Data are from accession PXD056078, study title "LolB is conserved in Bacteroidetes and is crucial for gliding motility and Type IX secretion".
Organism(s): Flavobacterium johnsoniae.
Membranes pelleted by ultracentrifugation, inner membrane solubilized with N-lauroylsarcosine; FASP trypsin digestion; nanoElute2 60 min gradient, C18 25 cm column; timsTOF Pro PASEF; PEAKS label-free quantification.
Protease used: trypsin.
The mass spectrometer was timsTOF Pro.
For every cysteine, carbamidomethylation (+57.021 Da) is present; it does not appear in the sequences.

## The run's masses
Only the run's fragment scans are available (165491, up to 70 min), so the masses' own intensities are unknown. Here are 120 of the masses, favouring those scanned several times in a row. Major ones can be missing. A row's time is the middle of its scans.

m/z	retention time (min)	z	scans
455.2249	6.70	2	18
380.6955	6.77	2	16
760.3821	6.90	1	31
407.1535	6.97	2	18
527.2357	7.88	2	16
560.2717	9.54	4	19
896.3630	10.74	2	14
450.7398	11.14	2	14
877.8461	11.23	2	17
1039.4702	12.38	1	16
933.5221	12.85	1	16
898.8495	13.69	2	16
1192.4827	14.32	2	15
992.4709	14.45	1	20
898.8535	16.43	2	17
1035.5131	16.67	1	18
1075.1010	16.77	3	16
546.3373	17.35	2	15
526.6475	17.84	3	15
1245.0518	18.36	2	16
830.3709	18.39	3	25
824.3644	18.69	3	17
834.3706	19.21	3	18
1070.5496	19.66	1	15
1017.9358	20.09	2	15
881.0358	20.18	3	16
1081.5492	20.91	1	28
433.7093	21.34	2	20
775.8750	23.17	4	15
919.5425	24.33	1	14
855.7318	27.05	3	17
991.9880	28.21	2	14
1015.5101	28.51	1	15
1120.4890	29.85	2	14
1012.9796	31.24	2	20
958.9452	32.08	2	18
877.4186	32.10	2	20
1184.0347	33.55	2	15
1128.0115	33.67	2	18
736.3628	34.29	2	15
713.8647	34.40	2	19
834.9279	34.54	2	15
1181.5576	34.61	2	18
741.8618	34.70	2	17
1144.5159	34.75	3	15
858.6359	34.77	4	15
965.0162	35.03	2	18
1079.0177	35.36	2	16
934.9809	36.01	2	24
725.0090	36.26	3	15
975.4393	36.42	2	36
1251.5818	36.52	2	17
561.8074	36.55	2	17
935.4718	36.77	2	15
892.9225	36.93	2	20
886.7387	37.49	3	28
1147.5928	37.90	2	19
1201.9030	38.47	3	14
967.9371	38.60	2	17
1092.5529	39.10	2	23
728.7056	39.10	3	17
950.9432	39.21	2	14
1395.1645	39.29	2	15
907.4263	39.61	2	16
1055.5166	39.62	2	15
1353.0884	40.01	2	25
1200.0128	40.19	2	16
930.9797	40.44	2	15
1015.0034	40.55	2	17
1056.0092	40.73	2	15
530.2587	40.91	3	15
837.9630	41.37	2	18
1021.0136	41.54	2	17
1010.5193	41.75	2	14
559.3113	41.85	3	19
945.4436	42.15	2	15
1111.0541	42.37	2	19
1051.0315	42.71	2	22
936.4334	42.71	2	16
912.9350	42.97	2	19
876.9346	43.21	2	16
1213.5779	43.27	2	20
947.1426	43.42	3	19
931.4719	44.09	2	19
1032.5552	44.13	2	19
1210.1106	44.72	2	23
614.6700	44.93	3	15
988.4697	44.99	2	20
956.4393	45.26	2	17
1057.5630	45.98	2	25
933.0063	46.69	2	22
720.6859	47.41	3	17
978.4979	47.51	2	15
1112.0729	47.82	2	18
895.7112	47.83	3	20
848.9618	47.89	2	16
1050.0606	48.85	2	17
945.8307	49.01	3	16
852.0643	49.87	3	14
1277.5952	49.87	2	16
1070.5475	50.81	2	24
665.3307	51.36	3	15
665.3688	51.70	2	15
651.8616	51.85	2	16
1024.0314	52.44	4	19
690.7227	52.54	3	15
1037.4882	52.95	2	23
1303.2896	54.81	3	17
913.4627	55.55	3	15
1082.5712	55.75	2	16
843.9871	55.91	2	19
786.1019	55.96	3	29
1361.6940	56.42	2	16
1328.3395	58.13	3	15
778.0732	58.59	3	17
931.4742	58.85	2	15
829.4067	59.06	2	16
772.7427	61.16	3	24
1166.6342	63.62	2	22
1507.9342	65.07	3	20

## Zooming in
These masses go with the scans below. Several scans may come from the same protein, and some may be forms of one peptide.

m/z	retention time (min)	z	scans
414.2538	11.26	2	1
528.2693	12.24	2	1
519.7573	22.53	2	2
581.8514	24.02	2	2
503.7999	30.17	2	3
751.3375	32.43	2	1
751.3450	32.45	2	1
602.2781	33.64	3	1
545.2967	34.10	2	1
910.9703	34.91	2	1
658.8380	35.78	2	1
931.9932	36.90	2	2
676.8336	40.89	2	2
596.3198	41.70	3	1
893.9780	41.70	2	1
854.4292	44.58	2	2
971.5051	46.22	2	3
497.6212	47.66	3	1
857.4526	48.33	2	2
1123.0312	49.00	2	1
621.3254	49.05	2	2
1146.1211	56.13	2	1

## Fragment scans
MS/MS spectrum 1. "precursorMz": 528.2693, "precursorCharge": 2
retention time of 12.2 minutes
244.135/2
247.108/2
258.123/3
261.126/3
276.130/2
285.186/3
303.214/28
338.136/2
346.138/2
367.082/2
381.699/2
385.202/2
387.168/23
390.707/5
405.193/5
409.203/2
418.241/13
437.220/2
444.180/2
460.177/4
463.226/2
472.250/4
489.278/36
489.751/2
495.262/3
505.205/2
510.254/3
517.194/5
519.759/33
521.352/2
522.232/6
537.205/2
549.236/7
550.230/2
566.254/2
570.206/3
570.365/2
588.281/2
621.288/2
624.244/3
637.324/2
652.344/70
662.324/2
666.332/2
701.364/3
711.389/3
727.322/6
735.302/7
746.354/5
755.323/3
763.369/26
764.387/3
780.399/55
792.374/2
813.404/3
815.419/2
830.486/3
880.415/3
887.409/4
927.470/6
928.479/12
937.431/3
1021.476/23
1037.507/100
Peptide candidates:
* QFQYADKR [99%]
Protein: Histidine--tRNA ligase (hisS, A5F9R5)
Identified fragments: {"258.123": "b2-H2O", "303.214": "y2", "381.699": "y6-H2O^2+", "387.168": "b3-NH3", "390.707": "y6^2+", "418.241": "y3", "472.250": "y4-NH3", "489.278": "y4", "519.759": "p-NH3^2+", "550.230": "b4-NH3", "652.344": "y5", "735.302": "b6-H2O", "763.369": "y6-NH3", "780.399": "y6", "927.470": "y7"}

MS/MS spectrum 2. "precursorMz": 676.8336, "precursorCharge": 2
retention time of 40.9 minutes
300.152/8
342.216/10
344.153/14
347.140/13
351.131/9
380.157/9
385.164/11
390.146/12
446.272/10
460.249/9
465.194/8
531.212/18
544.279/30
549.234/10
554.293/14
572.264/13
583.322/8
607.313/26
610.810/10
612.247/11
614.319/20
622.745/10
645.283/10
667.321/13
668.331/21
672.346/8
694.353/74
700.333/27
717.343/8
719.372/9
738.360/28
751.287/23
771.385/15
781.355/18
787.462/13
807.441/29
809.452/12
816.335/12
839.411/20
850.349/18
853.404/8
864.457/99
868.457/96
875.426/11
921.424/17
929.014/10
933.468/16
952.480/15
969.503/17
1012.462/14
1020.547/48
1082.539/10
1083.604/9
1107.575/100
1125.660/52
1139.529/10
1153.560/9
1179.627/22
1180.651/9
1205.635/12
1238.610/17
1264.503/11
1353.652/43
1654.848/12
Peptide candidates:
* NMSGVGISFGLDR [99%]
Protein: Histidine--tRNA ligase (hisS, A5F9R5)
Identified fragments: {"390.146": "b4", "460.249": "y4", "554.293": "y11^2+", "607.313": "y5", "610.810": "y12-H2O^2+", "668.331": "p-NH3^2+", "694.353": "y6", "807.441": "y7", "864.457": "y8", "1020.547": "y10", "1107.575": "y11", "1238.610": "y12"}
Another precursor seems to contribute: M(+15.99)AQTTSDVPITPAGVYSFK, 3+, precursor 677.00. Ions: b3 347.140, y4 544.279, b5 549.234, b7 751.287, y8 868.457, y9 969.503

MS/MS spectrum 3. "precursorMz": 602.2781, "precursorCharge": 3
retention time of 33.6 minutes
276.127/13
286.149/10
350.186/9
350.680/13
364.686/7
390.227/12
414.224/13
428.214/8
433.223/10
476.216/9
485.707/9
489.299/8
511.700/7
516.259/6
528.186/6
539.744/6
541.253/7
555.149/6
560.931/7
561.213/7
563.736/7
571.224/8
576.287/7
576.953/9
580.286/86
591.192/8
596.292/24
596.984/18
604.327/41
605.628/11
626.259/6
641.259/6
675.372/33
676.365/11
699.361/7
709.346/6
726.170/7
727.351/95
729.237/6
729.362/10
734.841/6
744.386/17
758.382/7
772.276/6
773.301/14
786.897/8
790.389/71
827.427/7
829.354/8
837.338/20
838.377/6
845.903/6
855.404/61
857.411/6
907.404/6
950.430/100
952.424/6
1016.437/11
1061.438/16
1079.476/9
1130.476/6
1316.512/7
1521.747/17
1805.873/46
Peptide candidates:
* FREFFQCDADVVGSK [99%]
Protein: Histidine--tRNA ligase (hisS, A5F9R5)
Identified fragments: {"286.149": "int(RE)", "390.227": "y4", "428.214": "b6^2+", "433.223": "b3", "489.299": "y5", "539.744": "y10^2+", "580.286": "b4", "604.327": "y6", "675.372": "y7", "699.361": "a5", "709.346": "b5-H2O", "727.351": "b5", "790.389": "y8", "838.377": "b6-NH3", "855.404": "b6", "950.430": "y9", "1061.438": "y10-NH3", "1130.476": "b8", "1316.512": "b10"}

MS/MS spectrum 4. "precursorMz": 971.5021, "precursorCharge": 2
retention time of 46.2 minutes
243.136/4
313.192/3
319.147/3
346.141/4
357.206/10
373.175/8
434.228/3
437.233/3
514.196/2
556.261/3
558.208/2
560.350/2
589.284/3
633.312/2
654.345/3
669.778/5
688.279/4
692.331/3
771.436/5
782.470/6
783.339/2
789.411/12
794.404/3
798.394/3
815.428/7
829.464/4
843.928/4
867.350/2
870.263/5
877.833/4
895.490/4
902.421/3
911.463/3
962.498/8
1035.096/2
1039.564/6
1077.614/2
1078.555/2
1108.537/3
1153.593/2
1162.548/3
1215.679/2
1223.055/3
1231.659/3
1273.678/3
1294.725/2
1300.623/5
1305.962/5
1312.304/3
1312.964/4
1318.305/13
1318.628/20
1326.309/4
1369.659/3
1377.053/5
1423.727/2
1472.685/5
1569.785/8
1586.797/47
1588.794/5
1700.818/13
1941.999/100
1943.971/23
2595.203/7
Peptide candidates:
* IELPESIEELQLNSAEK [90%]
Protein: Histidine--tRNA ligase (hisS, A5F9R5)
Identified fragments: {"243.136": "b2", "434.228": "y4", "556.261": "int(PESIE)", "789.411": "y7", "911.463": "b8", "962.498": "p-H2O^2+", "1153.593": "b10", "1273.678": "y11", "1472.685": "y13-NH3", "1569.785": "y14-NH3", "1586.797": "y14", "1941.999": "p"}

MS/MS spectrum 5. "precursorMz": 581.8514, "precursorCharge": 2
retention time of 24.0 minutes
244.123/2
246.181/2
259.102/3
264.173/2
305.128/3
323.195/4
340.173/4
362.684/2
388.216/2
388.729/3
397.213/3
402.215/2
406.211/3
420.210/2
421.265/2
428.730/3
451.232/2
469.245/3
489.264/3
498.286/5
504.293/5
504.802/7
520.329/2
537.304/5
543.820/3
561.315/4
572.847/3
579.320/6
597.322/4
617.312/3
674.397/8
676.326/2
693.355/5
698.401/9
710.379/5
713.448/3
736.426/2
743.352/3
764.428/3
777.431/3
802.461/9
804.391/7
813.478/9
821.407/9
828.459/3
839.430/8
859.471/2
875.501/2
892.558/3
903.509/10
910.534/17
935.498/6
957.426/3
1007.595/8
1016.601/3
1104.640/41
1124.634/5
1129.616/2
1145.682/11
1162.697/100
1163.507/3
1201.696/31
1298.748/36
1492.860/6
Peptide candidates:
* RQYIIQTIK [90%]
Protein: Histidine--tRNA ligase (hisS, A5F9R5)
Identified fragments: {"561.315": "b4", "572.847": "p-H2O^2+", "674.397": "b5", "802.461": "b6", "903.509": "b7", "1016.601": "b8", "1162.697": "p"}

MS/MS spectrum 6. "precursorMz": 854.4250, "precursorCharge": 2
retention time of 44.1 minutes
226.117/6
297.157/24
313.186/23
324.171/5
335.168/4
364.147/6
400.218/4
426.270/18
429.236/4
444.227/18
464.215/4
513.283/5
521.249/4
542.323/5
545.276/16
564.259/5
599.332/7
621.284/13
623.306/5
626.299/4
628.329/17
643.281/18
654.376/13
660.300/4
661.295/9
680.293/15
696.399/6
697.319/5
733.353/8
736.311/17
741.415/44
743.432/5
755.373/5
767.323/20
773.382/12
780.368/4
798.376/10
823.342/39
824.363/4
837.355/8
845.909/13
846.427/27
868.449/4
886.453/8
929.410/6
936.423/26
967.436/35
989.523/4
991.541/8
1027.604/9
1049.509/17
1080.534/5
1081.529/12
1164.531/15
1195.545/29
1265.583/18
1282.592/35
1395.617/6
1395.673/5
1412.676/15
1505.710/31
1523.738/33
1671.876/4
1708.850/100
Peptide candidates:
* IAQLSDLLSSSEEGMK [99%]
Protein: Histidine--tRNA ligase (hisS, A5F9R5)
Identified fragments: {"313.186": "b3", "400.218": "int(AQLS)", "426.270": "b4", "429.236": "int(LSDL)", "464.215": "y4", "628.329": "b6", "680.293": "y6", "741.415": "b7", "767.323": "y7", "845.909": "p-NH3^2+", "967.436": "y9", "1080.534": "y10", "1195.545": "y11", "1282.592": "y12", "1395.673": "y13", "1412.676": "b14-H2O", "1505.710": "y14-H2O", "1523.738": "y14"}

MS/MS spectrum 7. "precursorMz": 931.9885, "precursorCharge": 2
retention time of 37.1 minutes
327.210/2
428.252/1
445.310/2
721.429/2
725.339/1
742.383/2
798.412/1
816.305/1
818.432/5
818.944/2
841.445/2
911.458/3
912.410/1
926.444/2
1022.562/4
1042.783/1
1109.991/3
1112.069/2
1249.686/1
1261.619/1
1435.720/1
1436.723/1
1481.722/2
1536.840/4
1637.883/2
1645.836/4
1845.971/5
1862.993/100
Peptide candidates:
* NLVTGEQVSVDFEGLKK [90%]
Protein: Histidine--tRNA ligase (hisS, A5F9R5)
Identified fragments: {"428.252": "b4", "445.310": "y4", "721.429": "y6", "725.339": "b7-NH3", "742.383": "b7", "818.432": "y15^2+", "841.445": "b8", "911.458": "b9-NH3", "1022.562": "y9", "1249.686": "y11", "1435.720": "y13", "1436.723": "y13 isotope", "1862.993": "p"}

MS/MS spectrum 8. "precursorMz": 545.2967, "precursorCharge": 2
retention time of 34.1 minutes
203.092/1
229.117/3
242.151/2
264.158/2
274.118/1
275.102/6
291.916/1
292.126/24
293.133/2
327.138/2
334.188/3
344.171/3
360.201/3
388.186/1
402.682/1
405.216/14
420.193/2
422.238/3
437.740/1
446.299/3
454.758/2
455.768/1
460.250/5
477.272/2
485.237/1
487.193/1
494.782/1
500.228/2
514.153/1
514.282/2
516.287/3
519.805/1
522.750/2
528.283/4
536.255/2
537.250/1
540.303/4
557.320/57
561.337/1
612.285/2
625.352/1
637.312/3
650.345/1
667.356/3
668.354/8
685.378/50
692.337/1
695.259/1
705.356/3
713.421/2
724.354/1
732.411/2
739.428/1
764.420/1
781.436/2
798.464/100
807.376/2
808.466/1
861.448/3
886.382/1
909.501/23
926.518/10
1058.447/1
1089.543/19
Peptide candidates:
* YQIQPVWR [99%]
Protein: Histidine--tRNA ligase (hisS, A5F9R5)
Identified fragments: {"242.151": "int(QI)", "274.118": "b2-H2O", "275.102": "b2-NH3", "292.126": "b2", "344.171": "y2-NH3", "388.186": "b3-NH3", "405.216": "b3", "540.303": "y4-NH3", "557.320": "y4", "668.354": "y5-NH3", "685.378": "y5", "781.436": "y6-NH3", "798.464": "y6", "909.501": "y7-NH3", "926.518": "y7"}

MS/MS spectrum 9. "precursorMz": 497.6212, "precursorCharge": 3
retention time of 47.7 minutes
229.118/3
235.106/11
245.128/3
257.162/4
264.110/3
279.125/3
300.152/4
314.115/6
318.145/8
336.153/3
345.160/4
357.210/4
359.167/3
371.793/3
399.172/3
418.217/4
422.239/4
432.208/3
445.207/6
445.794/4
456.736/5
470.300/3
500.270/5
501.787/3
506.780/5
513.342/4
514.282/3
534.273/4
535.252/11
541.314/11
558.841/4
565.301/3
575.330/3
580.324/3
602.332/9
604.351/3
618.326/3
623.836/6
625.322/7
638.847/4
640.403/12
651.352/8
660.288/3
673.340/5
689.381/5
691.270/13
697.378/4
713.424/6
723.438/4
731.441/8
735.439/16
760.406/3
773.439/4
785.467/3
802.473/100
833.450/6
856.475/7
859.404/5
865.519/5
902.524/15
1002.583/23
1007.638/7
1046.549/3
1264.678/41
Peptide candidates:
* LIDFTVALDKLDK [90%]
Protein: Histidine--tRNA ligase (hisS, A5F9R5)
Identified fragments: {"229.118": "int(ID)", "357.210": "y3-H2O", "470.300": "int(LDKL)", "501.787": "y9^2+", "575.330": "y10^2+", "623.836": "y11-H2O^2+", "689.381": "b6", "713.424": "y6-H2O", "731.441": "y6", "802.473": "y7", "1002.583": "y9", "1264.678": "y11"}

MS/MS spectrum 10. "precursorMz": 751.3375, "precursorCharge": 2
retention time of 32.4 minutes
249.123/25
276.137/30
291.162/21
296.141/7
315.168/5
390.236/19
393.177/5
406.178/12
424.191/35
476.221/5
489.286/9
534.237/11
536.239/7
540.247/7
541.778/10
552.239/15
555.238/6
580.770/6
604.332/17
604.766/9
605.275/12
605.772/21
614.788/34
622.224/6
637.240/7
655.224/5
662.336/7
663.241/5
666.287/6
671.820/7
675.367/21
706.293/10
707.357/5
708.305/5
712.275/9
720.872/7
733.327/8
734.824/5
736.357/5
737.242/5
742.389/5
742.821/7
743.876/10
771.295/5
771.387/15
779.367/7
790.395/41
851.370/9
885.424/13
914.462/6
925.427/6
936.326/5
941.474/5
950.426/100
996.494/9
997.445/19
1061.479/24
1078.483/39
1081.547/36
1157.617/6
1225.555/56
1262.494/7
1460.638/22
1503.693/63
Against scan 3, this peptide measures about 303.15 Da lighter. Shared peaks include that scan's y4, y6, y7, y8 and y9. Shifted by that mass: scan 3's b5 to 424.191 (b3 here), b6 to 552.239 (b4 here).
Peptide candidates:
* EFFQCDADVVGSK [99%]
Protein: Histidine--tRNA ligase (hisS, A5F9R5)
Identified fragments: {"249.123": "a2", "276.137": "int(FQ)", "291.162": "y3", "390.236": "y4", "406.178": "b3-H2O", "424.191": "b3", "534.237": "b4-H2O", "552.239": "b4", "604.332": "y6", "604.766": "y11-NH3^2+", "675.367": "y7", "712.275": "b5", "742.821": "p-NH3^2+", "790.395": "y8", "950.426": "y9", "1078.483": "y10", "1225.555": "y11"}

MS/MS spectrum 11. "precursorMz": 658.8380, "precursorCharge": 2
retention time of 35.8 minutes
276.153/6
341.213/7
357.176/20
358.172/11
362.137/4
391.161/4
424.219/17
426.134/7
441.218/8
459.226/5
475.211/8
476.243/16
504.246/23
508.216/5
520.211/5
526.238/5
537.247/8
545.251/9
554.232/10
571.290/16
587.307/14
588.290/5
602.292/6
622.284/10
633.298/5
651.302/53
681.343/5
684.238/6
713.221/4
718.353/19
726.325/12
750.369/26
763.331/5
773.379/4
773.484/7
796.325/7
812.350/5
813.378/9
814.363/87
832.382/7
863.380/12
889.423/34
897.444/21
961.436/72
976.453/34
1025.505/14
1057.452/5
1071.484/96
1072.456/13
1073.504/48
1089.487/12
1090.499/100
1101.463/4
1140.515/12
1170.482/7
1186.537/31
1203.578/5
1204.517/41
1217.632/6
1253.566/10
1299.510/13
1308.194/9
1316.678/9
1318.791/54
Peptide candidates:
* ILNSGNFFYNK [99%]
Protein: Histidine--tRNA ligase (hisS, A5F9R5)
Identified fragments: {"341.213": "b3", "424.219": "y3", "537.247": "y9-NH3^2+", "571.290": "y4", "602.292": "y10^2+", "718.353": "y5", "889.423": "y7", "976.453": "y8", "1090.499": "y9", "1186.537": "y10-NH3", "1203.578": "y10"}
Another precursor seems to contribute: IDQFYDM(+15.99)IEK, 2+, precursor 659.30. Ions: y2 276.153, b3 357.176, b4 504.246, y5 651.302, y6 814.363, y7 961.436, y8 1089.487, y9 1204.517

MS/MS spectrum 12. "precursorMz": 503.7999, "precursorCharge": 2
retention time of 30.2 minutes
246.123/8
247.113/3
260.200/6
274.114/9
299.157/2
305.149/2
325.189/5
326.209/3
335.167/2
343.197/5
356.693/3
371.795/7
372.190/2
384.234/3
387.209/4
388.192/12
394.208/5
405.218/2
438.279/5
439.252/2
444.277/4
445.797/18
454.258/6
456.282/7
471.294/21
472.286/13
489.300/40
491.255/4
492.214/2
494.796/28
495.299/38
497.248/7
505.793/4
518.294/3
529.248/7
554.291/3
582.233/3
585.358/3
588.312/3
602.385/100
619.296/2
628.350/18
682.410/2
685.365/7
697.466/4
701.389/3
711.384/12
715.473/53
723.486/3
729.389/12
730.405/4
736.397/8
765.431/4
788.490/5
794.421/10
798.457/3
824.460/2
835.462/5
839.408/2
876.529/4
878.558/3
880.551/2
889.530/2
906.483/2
Peptide candidates:
* QYIIQTIK [99%]
Protein: Histidine--tRNA ligase (hisS, A5F9R5)
Identified fragments: {"260.200": "y2", "274.114": "b2-H2O", "325.189": "int(IQT-H2O)", "343.197": "int(IQT)", "387.209": "b3-H2O", "388.192": "b3-NH3", "405.218": "b3", "456.282": "int(IIQT)", "471.294": "y4-H2O", "472.286": "y4-NH3", "489.300": "y4", "494.796": "p-H2O^2+", "518.294": "b4", "585.358": "y5-NH3", "602.385": "y5", "628.350": "b5-H2O", "697.466": "y6-H2O", "715.473": "y6", "729.389": "b6-H2O"}

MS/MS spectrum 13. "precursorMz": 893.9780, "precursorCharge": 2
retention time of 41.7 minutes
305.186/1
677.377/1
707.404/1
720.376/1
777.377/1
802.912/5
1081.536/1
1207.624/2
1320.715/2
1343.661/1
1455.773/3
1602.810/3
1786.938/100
Peptide candidates:
* AIFLNFGDKEALYASK [90%]
Protein: Histidine--tRNA ligase (hisS, A5F9R5)
Identified fragments: {"305.186": "y3", "1081.536": "y10", "1455.773": "y13", "1602.810": "y14", "1786.938": "p"}

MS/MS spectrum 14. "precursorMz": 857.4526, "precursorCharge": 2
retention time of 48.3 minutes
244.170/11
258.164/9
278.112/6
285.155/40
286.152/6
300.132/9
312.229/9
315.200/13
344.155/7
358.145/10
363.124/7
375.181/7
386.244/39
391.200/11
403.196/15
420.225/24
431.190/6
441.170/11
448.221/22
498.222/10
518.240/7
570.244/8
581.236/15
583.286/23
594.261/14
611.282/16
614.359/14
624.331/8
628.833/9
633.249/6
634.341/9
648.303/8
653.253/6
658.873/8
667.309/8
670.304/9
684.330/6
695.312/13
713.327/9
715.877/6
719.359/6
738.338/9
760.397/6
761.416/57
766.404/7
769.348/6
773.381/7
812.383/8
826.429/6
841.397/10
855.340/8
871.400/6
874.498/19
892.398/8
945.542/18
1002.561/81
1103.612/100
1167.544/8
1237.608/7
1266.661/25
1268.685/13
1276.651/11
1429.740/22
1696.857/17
Peptide candidates:
* GLNYYTGAIFEVAAPK [99%]
Protein: Histidine--tRNA ligase (hisS, A5F9R5)
Identified fragments: {"244.170": "y2", "278.112": "int(NY)", "285.155": "b3", "315.200": "y3", "386.244": "y4", "391.200": "int(LNY)", "420.225": "a4", "431.190": "b4-NH3", "448.221": "b4", "583.286": "a5", "594.261": "b5-NH3", "611.282": "b5", "614.359": "y6", "695.312": "b6-NH3", "761.416": "y7", "769.348": "b7", "874.498": "y8", "945.542": "y9", "1002.561": "y10", "1103.612": "y11", "1266.661": "y12", "1429.740": "y13"}

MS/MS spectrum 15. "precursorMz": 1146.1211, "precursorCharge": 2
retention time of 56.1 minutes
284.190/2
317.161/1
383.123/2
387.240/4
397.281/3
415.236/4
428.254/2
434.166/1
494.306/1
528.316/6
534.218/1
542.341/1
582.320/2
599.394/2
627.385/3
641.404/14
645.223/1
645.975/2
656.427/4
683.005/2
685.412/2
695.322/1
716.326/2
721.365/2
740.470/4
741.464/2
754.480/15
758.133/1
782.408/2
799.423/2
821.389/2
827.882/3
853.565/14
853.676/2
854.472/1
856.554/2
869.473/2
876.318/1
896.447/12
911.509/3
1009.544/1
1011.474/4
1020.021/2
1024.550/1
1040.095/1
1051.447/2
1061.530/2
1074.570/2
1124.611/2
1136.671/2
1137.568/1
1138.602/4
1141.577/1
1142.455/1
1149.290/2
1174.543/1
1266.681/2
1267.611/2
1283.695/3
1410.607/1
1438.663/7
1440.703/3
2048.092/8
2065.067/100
Peptide candidates:
* LIPFAVLVGDQEINSNSYALK [90%]
Protein: Histidine--tRNA ligase (hisS, A5F9R5)
Identified fragments: {"415.236": "int(PFAV)", "494.306": "y4", "542.341": "b5", "627.385": "int(PFAVLV)", "641.404": "b6", "754.480": "b7", "782.408": "y7", "853.565": "b8", "896.447": "y8", "1009.544": "y9", "1438.663": "y13", "2065.067": "y19"}

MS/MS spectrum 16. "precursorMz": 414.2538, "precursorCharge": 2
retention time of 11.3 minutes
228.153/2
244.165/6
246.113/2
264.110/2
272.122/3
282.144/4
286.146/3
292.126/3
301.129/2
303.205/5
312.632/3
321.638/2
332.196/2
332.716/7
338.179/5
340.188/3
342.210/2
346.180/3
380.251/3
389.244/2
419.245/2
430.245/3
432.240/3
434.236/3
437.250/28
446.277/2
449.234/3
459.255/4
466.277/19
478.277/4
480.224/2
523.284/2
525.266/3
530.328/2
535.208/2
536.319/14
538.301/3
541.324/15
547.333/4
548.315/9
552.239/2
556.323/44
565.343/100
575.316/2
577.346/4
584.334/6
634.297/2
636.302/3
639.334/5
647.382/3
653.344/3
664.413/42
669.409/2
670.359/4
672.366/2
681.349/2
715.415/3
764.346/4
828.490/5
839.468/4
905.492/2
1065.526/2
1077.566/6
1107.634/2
Peptide candidates:
* ASKPSIPK [80%]
Protein: Histidine--tRNA ligase (hisS, A5F9R5), if the peptide is right
Identified fragments: {"244.165": "y2", "332.196": "b7-H2O^2+", "541.324": "y5", "584.334": "b6"}

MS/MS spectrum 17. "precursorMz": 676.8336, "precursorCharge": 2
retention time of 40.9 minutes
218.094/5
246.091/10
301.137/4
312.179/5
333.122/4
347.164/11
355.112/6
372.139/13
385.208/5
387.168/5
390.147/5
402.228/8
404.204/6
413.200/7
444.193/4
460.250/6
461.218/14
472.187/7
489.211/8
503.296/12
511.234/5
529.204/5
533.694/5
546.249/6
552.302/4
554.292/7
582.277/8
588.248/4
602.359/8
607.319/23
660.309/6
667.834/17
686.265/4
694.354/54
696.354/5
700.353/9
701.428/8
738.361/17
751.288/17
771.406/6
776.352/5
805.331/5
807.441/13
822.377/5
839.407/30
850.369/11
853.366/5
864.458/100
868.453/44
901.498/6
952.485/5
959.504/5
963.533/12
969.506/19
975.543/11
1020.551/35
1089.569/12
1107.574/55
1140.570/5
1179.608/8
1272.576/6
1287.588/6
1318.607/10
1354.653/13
The same precursor as scan 2 and at about the same time. Recurring here: that scan's y4, y5, y6, y7, y8, y10, y11 and y11^2+.
Peptide candidates:
* NMSGVGISFGLDR [99%]
Protein: Histidine--tRNA ligase (hisS, A5F9R5)
Identified fragments: {"218.094": "a2", "246.091": "b2", "333.122": "b3", "372.139": "b4-H2O", "390.147": "b4", "460.250": "y4", "461.218": "a5", "472.187": "b5-NH3", "489.211": "b5", "529.204": "b6-NH3", "554.292": "y11^2+", "607.319": "y5", "667.834": "p-H2O^2+", "694.354": "y6", "807.441": "y7", "864.458": "y8", "963.533": "y9", "1020.551": "y10", "1089.569": "y11-H2O", "1107.574": "y11"}
Another precursor seems to contribute: M(+15.99)AQTTSDVPITPAGVYSFK, 3+, precursor 677.00. Ions: b7 751.288, y7 771.406, y8 868.453, y9 969.506

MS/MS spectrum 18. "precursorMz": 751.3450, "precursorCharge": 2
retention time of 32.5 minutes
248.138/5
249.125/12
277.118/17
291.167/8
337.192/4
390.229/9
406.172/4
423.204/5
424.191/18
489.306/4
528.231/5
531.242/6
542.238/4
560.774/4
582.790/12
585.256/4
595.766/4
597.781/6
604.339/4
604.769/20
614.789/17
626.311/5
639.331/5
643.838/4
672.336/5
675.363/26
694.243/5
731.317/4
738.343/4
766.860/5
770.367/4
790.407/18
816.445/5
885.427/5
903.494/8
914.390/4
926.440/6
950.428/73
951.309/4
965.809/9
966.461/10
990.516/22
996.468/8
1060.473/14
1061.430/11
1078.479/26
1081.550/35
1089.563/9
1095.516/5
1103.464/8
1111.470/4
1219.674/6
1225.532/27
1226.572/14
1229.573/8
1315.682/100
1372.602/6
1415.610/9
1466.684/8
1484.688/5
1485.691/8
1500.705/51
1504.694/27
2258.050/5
Same precursor as scan 10 and at about the same time. The peaks in common include that scan's y3, y4, y6, y7, y8, y9, y10 and y11.
Peptide candidates:
* EFFQCDADVVGSK [90%]
Protein: Histidine--tRNA ligase (hisS, A5F9R5)
Identified fragments: {"249.125": "a2", "277.118": "b2", "291.167": "y3", "390.229": "y4", "406.172": "b3-H2O", "423.204": "int(FFQ)", "424.191": "b3", "489.306": "y5", "531.242": "y10-NH3^2+", "604.339": "y6", "604.769": "y11-NH3^2+", "675.363": "y7", "790.407": "y8", "950.428": "y9", "1060.473": "y10-H2O", "1078.479": "y10", "1225.532": "y11", "1372.602": "y12"}

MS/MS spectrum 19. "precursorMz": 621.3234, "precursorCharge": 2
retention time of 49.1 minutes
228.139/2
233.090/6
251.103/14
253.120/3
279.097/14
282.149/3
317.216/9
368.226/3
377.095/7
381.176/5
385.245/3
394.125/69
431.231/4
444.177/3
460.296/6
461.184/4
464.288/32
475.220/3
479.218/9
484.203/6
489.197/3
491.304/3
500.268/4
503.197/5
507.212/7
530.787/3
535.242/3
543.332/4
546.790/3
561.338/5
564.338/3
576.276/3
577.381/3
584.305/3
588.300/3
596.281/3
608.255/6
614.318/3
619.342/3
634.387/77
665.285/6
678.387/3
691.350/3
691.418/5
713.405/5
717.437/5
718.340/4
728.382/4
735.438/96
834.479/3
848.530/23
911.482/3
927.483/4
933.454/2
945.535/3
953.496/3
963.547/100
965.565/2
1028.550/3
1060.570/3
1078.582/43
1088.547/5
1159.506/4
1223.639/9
Peptide candidates:
* YDDLTGIFGLK [99%]
Protein: Histidine--tRNA ligase (hisS, A5F9R5)
Identified fragments: {"251.103": "a2", "279.097": "b2", "317.216": "y3", "368.226": "y7^2+", "385.245": "int(LTGI)", "394.125": "b3", "464.288": "y4", "479.218": "a4", "489.197": "b4-H2O", "507.212": "b4", "530.787": "y10-H2O^2+", "577.381": "y5", "608.255": "b5", "634.387": "y6", "665.285": "b6", "717.437": "y7-H2O", "735.438": "y7", "848.530": "y8", "945.535": "y9-H2O", "963.547": "y9", "1060.570": "y10-H2O", "1078.582": "y10"}

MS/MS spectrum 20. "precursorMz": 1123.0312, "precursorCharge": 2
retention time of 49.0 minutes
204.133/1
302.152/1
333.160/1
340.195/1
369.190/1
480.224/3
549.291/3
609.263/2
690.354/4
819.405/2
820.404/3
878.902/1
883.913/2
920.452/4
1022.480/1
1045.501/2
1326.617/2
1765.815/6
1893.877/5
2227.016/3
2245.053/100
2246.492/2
Peptide candidates:
* FGFQPIETPSFENSDTLMGK [90%]
Protein: Histidine--tRNA ligase (hisS, A5F9R5)
Identified fragments: {"204.133": "y2", "480.224": "b4", "690.354": "b6", "819.405": "b7", "920.452": "b8", "1765.815": "y16", "1893.877": "y17"}

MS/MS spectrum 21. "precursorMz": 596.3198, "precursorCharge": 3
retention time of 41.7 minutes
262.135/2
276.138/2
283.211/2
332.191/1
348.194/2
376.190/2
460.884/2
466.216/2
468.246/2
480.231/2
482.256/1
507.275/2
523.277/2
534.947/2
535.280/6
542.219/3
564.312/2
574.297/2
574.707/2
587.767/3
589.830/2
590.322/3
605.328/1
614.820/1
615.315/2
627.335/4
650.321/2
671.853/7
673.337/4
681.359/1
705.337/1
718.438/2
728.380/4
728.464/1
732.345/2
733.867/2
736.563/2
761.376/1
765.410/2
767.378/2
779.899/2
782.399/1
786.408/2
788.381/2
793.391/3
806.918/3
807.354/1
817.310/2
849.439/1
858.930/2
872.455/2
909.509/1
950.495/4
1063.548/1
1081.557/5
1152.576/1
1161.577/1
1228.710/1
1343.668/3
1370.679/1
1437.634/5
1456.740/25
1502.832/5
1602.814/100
Peptide candidates:
* AIFLNFGDKEALYASK [90%]
Protein: Histidine--tRNA ligase (hisS, A5F9R5)
Identified fragments: {"348.194": "int(ALY)", "468.246": "y4", "534.947": "y14^3+", "564.312": "y5-NH3", "590.322": "p-H2O^3+", "614.820": "y11^2+", "728.380": "y13^2+", "793.391": "y14-NH3^2+", "909.509": "y8", "1063.548": "y10-H2O", "1081.557": "y10", "1602.814": "y14"}

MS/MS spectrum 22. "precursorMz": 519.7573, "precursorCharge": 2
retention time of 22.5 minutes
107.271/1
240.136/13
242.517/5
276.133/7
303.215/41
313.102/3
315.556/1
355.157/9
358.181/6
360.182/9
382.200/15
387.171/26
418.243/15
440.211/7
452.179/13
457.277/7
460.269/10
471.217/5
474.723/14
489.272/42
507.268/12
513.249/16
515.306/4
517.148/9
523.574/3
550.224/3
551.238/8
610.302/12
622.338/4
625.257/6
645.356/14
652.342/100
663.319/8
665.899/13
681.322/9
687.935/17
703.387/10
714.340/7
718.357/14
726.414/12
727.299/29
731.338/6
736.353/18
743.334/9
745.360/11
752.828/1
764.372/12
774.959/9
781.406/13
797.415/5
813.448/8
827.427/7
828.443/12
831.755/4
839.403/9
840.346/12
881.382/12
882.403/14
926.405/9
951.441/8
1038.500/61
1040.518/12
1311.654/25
Compared with scan 1, the neutral mass is about 17.02 Da lighter. The peaks in common include that scan's y2, y3, y4 and y5.
Peptide candidates:
* (-17.03)-QFQYADKR [95%]
Protein: Histidine--tRNA ligase (hisS, A5F9R5)
Identified fragments: {"303.215": "y2", "387.171": "b3", "418.243": "y3", "489.272": "y4", "550.224": "b4", "652.342": "y5", "1038.500": "p"}

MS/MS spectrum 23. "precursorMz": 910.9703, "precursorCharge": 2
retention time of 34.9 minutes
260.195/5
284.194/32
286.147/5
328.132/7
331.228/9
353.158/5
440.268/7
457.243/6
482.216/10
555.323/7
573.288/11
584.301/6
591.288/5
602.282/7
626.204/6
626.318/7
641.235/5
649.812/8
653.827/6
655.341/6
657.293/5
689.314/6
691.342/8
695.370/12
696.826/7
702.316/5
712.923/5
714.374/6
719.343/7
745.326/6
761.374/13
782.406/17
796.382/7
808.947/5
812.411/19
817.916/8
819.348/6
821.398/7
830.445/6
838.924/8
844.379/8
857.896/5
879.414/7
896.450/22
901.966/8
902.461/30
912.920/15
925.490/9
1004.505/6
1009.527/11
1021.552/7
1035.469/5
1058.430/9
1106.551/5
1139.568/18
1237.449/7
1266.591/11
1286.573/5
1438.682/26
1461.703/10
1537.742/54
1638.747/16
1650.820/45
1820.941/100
Against scan 15, this peptide measures about 470.30 Da lighter. The peaks in common include scan 15's y7, y8, y9 and y13.
Peptide candidates:
* AVLVGDQEINSNSYALK [99%]
Protein: Histidine--tRNA ligase (hisS, A5F9R5)
Identified fragments: {"260.195": "y2", "284.194": "b3", "331.228": "y3", "555.323": "b6", "691.342": "y12^2+", "695.370": "y6", "782.406": "y7", "812.411": "b8", "879.414": "y8-NH3", "896.450": "y8", "901.966": "p-H2O^2+", "902.461": "p-NH3^2+", "925.490": "b9", "1009.527": "y9", "1438.682": "y13", "1537.742": "y14", "1650.820": "y15", "1820.941": "p"}

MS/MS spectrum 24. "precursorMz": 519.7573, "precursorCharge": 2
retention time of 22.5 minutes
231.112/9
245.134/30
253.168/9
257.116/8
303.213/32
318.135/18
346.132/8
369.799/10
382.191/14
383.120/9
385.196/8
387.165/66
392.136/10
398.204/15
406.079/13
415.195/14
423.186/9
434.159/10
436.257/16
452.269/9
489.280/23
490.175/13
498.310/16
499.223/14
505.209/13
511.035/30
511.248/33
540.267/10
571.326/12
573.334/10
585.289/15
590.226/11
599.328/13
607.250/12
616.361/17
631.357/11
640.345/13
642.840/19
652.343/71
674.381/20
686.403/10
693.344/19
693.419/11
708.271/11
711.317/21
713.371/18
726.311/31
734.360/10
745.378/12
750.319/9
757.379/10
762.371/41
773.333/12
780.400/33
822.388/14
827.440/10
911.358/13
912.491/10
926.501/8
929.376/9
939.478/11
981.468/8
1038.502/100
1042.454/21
Same precursor as scan 22 and at about the same time. The peaks in common include scan 22's b3, y2, y4 and y5.
Peptide candidates:
* (-17.03)-QFQYADKR [95%]
Protein: Histidine--tRNA ligase (hisS, A5F9R5)
Identified fragments: {"231.112": "a2", "303.213": "y2", "382.191": "y6-NH3^2+", "387.165": "b3", "489.280": "y4", "511.248": "p-NH3^2+", "652.343": "y5", "780.400": "y6", "1038.502": "p"}

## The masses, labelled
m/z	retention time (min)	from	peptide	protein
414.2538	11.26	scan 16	ASKPSIPK (uncertain)	hisS, if the peptide is right
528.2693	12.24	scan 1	QFQYADKR	hisS
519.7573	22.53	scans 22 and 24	(-17.03)-QFQYADKR	hisS
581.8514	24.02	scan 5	RQYIIQTIK	hisS
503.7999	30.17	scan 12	QYIIQTIK	hisS
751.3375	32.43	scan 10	EFFQCDADVVGSK	hisS
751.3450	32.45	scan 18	EFFQCDADVVGSK	hisS
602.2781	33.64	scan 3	FREFFQCDADVVGSK	hisS
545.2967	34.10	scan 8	YQIQPVWR	hisS
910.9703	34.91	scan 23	AVLVGDQEINSNSYALK	hisS
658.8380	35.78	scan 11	ILNSGNFFYNK	hisS
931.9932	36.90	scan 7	NLVTGEQVSVDFEGLKK	hisS
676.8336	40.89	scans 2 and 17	NMSGVGISFGLDR	hisS
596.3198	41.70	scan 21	AIFLNFGDKEALYASK	hisS
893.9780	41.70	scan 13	AIFLNFGDKEALYASK	hisS
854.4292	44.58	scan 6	IAQLSDLLSSSEEGMK	hisS
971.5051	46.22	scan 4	IELPESIEELQLNSAEK	hisS
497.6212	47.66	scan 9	LIDFTVALDKLDK	hisS
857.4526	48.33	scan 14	GLNYYTGAIFEVAAPK	hisS
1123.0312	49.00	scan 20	FGFQPIETPSFENSDTLMGK	hisS
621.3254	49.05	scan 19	YDDLTGIFGLK	hisS
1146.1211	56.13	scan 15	LIPFAVLVGDQEINSNSYALK	hisS

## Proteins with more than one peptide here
- Scans 1, 2, 3, 4, 5, 6, 7, 8, 9, 10, 11, 12, 13, 14, 15, 17, 18, 19, 20, 21, 22, 23 and 24: 18 peptides of Histidine--tRNA ligase (hisS, A5F9R5). These scans cover residues 22-30, 36-55, 67-77, 80-96, 143-150, 159-173, 220-232, 269-284, 315-330, 343-366, 387-402 and 426-471 of its 475 residues. Scan 16 may belong here too.